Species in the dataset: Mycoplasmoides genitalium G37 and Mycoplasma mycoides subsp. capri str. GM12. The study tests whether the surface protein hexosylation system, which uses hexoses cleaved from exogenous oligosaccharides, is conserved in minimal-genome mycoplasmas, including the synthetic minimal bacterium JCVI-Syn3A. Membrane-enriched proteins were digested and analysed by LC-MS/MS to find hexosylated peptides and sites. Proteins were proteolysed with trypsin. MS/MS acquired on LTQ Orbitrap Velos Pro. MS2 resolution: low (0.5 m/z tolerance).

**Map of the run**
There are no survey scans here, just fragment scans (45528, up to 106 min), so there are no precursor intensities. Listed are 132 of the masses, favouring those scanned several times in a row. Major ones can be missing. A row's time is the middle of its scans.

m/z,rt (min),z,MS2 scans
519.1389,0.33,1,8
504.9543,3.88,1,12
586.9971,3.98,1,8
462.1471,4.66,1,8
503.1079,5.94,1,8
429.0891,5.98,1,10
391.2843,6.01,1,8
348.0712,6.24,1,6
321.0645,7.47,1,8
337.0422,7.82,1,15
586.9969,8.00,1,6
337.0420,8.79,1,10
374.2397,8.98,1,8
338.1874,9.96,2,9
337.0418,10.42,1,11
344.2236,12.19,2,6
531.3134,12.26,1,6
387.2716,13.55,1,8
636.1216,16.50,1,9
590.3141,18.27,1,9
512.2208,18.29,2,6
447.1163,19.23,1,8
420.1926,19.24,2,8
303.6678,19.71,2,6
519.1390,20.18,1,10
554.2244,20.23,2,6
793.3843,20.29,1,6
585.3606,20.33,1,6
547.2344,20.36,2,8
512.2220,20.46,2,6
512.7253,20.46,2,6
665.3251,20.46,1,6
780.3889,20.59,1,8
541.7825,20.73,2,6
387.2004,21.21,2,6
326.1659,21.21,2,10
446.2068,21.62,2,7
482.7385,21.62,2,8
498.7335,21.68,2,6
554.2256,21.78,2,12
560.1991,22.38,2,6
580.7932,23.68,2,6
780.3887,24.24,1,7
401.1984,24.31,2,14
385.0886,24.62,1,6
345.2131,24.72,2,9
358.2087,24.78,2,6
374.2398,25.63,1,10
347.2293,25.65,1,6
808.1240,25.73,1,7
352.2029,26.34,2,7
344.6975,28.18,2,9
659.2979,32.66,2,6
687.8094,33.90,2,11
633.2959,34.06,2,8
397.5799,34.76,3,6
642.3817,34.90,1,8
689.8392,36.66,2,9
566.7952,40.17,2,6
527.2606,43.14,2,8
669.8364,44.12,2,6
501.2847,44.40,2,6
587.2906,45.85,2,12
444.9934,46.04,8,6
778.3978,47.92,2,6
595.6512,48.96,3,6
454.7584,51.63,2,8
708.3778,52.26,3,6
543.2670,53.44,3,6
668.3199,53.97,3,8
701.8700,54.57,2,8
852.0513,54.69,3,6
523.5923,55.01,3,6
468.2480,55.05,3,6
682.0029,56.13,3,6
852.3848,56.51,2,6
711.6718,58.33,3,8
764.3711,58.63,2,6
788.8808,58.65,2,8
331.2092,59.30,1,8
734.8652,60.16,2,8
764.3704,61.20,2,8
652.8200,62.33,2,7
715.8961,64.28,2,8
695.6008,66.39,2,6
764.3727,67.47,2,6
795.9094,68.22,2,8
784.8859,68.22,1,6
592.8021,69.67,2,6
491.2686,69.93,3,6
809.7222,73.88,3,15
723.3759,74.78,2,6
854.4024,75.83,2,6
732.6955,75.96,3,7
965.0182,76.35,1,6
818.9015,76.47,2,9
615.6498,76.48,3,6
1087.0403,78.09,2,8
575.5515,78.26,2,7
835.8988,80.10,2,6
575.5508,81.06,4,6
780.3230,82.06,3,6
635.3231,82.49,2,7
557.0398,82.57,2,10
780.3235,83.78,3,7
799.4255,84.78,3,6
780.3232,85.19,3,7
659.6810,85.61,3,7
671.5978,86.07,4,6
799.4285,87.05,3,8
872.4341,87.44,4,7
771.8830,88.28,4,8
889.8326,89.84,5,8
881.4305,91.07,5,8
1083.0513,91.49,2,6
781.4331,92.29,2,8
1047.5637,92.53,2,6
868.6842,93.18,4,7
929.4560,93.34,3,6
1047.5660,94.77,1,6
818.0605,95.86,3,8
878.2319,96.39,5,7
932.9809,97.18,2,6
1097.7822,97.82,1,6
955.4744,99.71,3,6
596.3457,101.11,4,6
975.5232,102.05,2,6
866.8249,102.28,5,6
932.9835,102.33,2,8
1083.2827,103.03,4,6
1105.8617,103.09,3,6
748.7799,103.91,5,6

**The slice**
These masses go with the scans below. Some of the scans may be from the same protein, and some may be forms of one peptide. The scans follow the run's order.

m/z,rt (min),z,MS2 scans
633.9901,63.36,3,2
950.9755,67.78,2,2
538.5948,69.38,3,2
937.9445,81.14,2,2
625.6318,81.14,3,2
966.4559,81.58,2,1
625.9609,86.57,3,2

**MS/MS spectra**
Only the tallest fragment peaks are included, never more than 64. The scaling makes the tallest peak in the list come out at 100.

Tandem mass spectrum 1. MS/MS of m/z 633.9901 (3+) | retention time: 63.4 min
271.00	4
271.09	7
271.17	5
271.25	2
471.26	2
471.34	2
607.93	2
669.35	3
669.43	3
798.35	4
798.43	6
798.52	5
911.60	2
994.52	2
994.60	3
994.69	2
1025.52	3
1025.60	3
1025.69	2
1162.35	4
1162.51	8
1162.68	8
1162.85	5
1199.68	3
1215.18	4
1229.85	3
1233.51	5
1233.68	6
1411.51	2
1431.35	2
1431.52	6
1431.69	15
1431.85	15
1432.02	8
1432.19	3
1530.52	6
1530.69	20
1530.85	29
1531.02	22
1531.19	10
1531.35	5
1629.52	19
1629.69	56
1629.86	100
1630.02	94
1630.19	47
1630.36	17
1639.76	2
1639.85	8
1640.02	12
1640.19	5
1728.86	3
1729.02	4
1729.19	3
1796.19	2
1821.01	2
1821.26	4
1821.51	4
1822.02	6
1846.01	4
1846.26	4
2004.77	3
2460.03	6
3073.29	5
What it could be: {"NGVVVYDGEINSLQHQK": "85%"}
Source protein: Translation initiation factor IF-2 (infB, Q6MTQ0, Mycoplasma mycoides)
What each peak is:
y(12): 1431.85
y(13): 1530.85
y(14): 1629.86
y(15): 1729.02
b(3): 271.09

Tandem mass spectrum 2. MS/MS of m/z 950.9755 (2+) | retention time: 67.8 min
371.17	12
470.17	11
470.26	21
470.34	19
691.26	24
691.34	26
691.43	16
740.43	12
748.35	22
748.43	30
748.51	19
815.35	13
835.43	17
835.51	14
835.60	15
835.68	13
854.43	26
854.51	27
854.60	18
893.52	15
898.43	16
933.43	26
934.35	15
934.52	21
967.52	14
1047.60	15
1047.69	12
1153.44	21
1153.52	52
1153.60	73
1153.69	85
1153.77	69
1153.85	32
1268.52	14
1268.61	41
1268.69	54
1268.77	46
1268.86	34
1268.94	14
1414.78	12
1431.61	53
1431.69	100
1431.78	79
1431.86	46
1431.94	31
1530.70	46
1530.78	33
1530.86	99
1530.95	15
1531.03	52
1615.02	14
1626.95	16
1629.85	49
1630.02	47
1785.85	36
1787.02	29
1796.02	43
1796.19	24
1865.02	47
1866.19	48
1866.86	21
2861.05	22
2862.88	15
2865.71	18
Against scan 1, this peptide measures about 0.99 Da heavier. Recurring here: that scan's y(12), y(13) and y(14).
What it could be: {"N(deam)GVVVYDGEINSLQHQK": "95%"}
Source protein: Translation initiation factor IF-2 (infB, Q6MTQ0, Mycoplasma mycoides)
What each peak is:
y(6): 740.43
y(7): 854.51
y(8): 967.52
y(10): 1153.69
y(11): 1268.69
y(12): 1431.69
y(13): 1530.86
y(14): 1629.85
y(14)²⁺: 815.35
y(16): 1785.85
y(16)²⁺: 893.52
b(4): 371.17
b(5): 470.26
b(7): 748.43
b(10): 1047.60
b(15): 1626.95
y(12)-NH3: 1414.78
y(16) M+1: 1787.02

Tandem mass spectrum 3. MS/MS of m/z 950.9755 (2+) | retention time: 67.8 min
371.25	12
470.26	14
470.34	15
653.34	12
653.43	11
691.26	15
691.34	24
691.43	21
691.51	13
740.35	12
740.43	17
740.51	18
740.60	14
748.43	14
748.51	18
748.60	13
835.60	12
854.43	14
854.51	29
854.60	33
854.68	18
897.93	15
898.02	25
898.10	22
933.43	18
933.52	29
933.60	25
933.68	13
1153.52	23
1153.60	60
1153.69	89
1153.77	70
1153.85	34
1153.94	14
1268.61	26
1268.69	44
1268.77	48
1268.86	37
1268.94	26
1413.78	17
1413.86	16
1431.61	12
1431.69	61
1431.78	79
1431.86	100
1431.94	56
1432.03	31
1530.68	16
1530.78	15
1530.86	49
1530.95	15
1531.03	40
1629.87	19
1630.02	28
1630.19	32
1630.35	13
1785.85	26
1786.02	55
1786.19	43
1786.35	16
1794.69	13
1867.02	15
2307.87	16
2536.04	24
The same precursor as scan 2 and at about the same time. The peaks in common include scan 2's y(6), y(7), y(10), y(11), y(12), y(13), y(14) and y(16).
What it could be: {"N(deam)GVVVYDGEINSLQHQK": "80%"}
Source protein: Translation initiation factor IF-2 (infB, Q6MTQ0, Mycoplasma mycoides), if the peptide is right
What each peak is:
y(5): 653.34
y(6): 740.51
y(7): 854.60
y(10): 1153.69
y(11): 1268.77
y(12): 1431.86
y(13): 1530.86
y(14): 1630.19
y(16): 1786.02
b(4): 371.25
b(5): 470.34
b(7): 748.51
y(12)-H2O: 1413.78

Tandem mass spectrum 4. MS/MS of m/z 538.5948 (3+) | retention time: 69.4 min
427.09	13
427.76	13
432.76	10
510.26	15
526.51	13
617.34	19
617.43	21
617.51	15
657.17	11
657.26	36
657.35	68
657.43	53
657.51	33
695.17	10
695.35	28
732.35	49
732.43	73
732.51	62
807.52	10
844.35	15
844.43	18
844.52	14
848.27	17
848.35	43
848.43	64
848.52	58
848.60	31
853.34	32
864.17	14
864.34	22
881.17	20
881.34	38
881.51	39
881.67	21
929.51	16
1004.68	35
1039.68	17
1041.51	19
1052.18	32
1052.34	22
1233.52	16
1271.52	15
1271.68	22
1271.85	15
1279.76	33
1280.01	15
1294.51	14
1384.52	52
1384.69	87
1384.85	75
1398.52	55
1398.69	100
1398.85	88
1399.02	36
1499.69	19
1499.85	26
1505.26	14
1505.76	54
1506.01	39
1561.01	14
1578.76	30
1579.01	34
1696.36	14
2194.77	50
What it could be: {"NDIKEEDIFEAYK": "70%"}
Source protein: Translation initiation factor IF-2 (infB, Q6MTQ0, Mycoplasma mycoides), if the peptide is right
What each peak is:
y(4): 510.26
y(5): 657.35
y(10): 1271.68
y(11): 1384.69
y(12): 1499.85
b(7): 844.43
b(10): 1233.52
b(10)²⁺: 617.43

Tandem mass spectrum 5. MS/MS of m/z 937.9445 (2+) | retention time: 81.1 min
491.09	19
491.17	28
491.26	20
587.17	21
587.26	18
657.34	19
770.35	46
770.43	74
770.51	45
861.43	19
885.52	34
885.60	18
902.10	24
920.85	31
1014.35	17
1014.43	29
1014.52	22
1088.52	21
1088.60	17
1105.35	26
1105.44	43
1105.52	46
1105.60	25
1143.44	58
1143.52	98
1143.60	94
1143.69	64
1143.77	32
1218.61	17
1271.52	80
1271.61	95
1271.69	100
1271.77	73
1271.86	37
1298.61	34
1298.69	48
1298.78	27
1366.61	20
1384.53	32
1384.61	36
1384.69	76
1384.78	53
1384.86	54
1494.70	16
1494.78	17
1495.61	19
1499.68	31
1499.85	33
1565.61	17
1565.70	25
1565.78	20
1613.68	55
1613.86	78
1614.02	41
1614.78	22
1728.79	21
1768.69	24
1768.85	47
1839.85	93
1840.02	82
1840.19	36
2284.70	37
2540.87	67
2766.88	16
What it could be: {"NFNDIKEEDIFEAYK": "99%"}
Source protein: Translation initiation factor IF-2 (infB, Q6MTQ0, Mycoplasma mycoides)
What each peak is:
y(5): 657.34
y(6): 770.43
y(7): 885.52
y(8): 1014.43
y(9): 1143.52
y(10): 1271.69
y(11): 1384.69
y(12): 1499.85
y(13): 1613.86
b(4): 491.17
b(7): 861.43
b(9): 1105.52
b(10): 1218.61
b(12): 1494.78
b(13): 1565.70
b(14): 1728.79
y(11)-H2O: 1366.61
b(5)-NH3: 587.17
b(9)-NH3: 1088.52
b(12) M+1: 1495.61

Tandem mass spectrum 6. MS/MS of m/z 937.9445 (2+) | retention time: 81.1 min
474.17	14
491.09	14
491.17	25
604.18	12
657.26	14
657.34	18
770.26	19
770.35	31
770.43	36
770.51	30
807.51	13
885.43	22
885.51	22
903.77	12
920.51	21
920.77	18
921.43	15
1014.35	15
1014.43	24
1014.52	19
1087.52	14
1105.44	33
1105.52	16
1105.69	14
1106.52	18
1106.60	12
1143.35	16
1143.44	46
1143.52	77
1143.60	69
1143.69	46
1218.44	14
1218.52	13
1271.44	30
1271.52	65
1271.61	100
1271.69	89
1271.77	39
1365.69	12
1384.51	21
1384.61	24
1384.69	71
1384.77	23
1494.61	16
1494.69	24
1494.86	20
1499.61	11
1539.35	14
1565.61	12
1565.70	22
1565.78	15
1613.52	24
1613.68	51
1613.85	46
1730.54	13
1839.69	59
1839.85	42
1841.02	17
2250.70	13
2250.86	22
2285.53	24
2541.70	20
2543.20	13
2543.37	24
The same precursor as scan 5 and at about the same time. The peaks in common include that scan's y(6), y(7), y(8), y(9), y(10), y(11), y(12) and y(13).
What it could be: {"NFNDIKEEDIFEAYK": "99%"}
Source protein: Translation initiation factor IF-2 (infB, Q6MTQ0, Mycoplasma mycoides)
What each peak is:
y(5): 657.34
y(6): 770.43
y(7): 885.51
y(8): 1014.43
y(9): 1143.52
y(10): 1271.61
y(11): 1384.69
y(12): 1499.61
y(13): 1613.68
y(13)²⁺: 807.51
b(4): 491.17
b(5): 604.18
b(9): 1105.44
b(10): 1218.44
b(11): 1365.69
b(12): 1494.69
b(13): 1565.70
b(4)-NH3: 474.17
b(9)-H2O: 1087.52

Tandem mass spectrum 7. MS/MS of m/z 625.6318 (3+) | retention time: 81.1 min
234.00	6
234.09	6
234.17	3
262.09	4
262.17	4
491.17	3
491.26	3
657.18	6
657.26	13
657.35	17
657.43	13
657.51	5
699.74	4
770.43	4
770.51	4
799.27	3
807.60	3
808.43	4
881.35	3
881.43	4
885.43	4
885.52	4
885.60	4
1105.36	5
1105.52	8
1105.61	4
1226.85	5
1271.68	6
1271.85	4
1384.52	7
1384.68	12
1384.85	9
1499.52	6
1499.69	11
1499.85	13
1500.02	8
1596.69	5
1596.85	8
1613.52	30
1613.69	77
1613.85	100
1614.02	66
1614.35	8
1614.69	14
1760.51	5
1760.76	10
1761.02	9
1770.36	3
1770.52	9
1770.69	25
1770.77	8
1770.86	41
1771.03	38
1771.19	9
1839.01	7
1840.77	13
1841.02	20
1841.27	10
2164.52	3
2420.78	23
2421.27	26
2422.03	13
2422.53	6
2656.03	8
Same neutral mass as scan 5, in a different charge state and at about the same time. The peaks in common include that scan's b(9), y(5), y(6), y(7), y(10), y(11), y(12) and y(13).
What it could be: {"NFNDIKEEDIFEAYK": "99%"}
Source protein: Translation initiation factor IF-2 (infB, Q6MTQ0, Mycoplasma mycoides)
What each peak is:
y(5): 657.35
y(6): 770.43
y(7): 885.60
y(10): 1271.68
y(11): 1384.68
y(12): 1499.85
y(13): 1613.85
y(13)²⁺: 807.60
y(14): 1760.76
y(14)²⁺: 881.35
b(2): 262.09
b(4): 491.17
b(9): 1105.52
y(13)-NH3: 1596.85
a(2): 234.00

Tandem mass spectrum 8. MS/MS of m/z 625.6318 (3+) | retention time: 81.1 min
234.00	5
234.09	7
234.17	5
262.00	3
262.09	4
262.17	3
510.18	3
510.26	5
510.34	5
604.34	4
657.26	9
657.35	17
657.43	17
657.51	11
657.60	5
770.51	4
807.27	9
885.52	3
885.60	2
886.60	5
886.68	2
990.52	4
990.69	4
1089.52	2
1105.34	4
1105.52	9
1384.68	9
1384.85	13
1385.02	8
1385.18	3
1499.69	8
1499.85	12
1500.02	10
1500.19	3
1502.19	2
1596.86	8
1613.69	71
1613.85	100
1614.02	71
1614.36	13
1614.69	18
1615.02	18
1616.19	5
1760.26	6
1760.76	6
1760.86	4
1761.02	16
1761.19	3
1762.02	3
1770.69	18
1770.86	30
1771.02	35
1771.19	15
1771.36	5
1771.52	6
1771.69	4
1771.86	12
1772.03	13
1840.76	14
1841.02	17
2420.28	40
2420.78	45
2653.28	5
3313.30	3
Same precursor as scan 7 and at about the same time. The peaks in common include that scan's y(5), y(6), y(7), y(11), y(12), y(13), y(13)²⁺ and y(14).
What it could be: {"NFNDIKEEDIFEAYK": "99%"}
Source protein: Translation initiation factor IF-2 (infB, Q6MTQ0, Mycoplasma mycoides)
What each peak is:
y(4): 510.26
y(5): 657.35
y(6): 770.51
y(7): 885.52
y(11): 1384.85
y(12): 1499.85
y(13): 1613.85
y(13)²⁺: 807.27
y(14): 1761.02
b(2): 262.09
b(5): 604.34
b(8): 990.52
b(9): 1105.52
y(13)-NH3: 1596.86
a(2): 234.09

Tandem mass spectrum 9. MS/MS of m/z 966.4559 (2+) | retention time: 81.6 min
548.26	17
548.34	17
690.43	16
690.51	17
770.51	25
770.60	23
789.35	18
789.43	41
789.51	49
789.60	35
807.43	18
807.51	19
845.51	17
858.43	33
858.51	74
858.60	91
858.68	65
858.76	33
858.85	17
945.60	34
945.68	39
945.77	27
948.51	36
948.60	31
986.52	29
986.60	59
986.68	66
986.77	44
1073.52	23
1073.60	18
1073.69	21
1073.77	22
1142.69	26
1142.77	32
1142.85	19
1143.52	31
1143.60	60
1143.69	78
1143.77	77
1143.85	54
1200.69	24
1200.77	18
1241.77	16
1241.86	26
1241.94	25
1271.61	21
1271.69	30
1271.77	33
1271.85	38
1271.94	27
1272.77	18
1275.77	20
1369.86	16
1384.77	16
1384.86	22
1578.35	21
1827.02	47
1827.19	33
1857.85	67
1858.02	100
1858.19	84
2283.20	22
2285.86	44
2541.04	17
What it could be: {"(cam)-NFNDIKEEDIFEAYK": "35%"}
Source protein: Translation initiation factor IF-2 (infB, Q6MTQ0, Mycoplasma mycoides), if the peptide is right
What each peak is:
y(6): 770.51
y(9): 1143.69
y(10): 1271.85
y(11): 1384.86
y(13)²⁺: 807.51
b(4): 548.34
b(6): 789.51
b(10): 1275.77

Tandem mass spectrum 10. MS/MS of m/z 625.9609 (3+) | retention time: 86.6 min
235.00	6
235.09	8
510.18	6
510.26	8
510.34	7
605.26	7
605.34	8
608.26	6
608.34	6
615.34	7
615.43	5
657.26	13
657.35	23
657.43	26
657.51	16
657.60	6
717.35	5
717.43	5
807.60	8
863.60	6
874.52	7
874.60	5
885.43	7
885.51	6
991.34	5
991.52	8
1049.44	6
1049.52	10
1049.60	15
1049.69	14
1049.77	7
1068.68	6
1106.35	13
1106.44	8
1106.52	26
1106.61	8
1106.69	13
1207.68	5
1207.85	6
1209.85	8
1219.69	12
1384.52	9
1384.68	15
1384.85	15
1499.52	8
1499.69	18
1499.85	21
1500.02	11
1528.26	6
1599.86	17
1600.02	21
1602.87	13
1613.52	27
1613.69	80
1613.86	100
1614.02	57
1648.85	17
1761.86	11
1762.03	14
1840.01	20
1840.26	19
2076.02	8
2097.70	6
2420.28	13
Compared with scan 5, the neutral mass is about 0.99 Da heavier. Shared peaks include scan 5's y(5), y(7), y(11), y(12) and y(13).
What it could be: {"N(deam)FNDIKEEDIFEAYK": "75%", "NFN(deam)DIKEEDIFEAYK": "20%"}
Source protein: Translation initiation factor IF-2 (infB, Q6MTQ0, Mycoplasma mycoides)
What each peak is, assuming the first:
y(4): 510.26
y(5): 657.43
y(7): 885.43
y(11): 1384.85
y(12): 1499.85
y(13): 1613.86
y(13)²⁺: 807.60
b(5): 605.34
b(8): 991.52
b(9): 1106.52
b(10): 1219.69
a(2): 235.09

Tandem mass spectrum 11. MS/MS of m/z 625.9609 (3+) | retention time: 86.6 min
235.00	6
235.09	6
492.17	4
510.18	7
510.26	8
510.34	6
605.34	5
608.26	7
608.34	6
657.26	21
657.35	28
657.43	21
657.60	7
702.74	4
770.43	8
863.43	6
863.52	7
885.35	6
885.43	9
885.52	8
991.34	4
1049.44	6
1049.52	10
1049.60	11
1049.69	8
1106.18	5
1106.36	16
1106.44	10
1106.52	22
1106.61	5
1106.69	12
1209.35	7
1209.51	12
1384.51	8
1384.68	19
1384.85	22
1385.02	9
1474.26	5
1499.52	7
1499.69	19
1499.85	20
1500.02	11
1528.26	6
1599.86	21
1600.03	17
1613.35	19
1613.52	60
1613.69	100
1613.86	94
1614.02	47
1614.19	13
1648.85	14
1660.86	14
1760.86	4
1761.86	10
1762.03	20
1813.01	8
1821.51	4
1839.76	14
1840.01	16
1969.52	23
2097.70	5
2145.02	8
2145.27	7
Against scan 5, the neutral mass is about 0.99 Da heavier. Recurring here: scan 5's y(5), y(6), y(7), y(11), y(12) and y(13).
What it could be: {"N(deam)FNDIKEEDIFEAYK": "70%", "NFN(deam)DIKEEDIFEAYK": "25%"}
Source protein: Translation initiation factor IF-2 (infB, Q6MTQ0, Mycoplasma mycoides)
What each peak is, assuming the first:
y(4): 510.26
y(5): 657.35
y(6): 770.43
y(7): 885.43
y(11): 1384.85
y(12): 1499.85
y(13): 1613.69
y(14): 1760.86
b(4): 492.17
b(5): 605.34
b(8): 991.34
b(9): 1106.52
a(2): 235.00

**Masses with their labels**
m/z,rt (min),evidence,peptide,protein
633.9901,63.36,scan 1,NGVVVYDGEINSLQHQK,infB
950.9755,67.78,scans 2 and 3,N(deam)GVVVYDGEINSLQHQK,infB
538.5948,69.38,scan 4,NDIKEEDIFEAYK (uncertain),"infB, if the peptide is right"
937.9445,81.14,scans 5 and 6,NFNDIKEEDIFEAYK,infB
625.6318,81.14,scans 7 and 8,NFNDIKEEDIFEAYK,infB
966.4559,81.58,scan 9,(cam)-NFNDIKEEDIFEAYK (only a guess),"infB, if the peptide is right"
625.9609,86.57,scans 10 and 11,N(deam)FNDIKEEDIFEAYK (site uncertain),infB

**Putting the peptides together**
- Scans 1, 2, 5, 6, 7, 8, 10 and 11: 2 peptides of Translation initiation factor IF-2 (infB, Q6MTQ0, Mycoplasma mycoides). These scans cover residues 567-583 and 601-615 of its 620 residues. Scans 3, 4 and 9 may belong here too.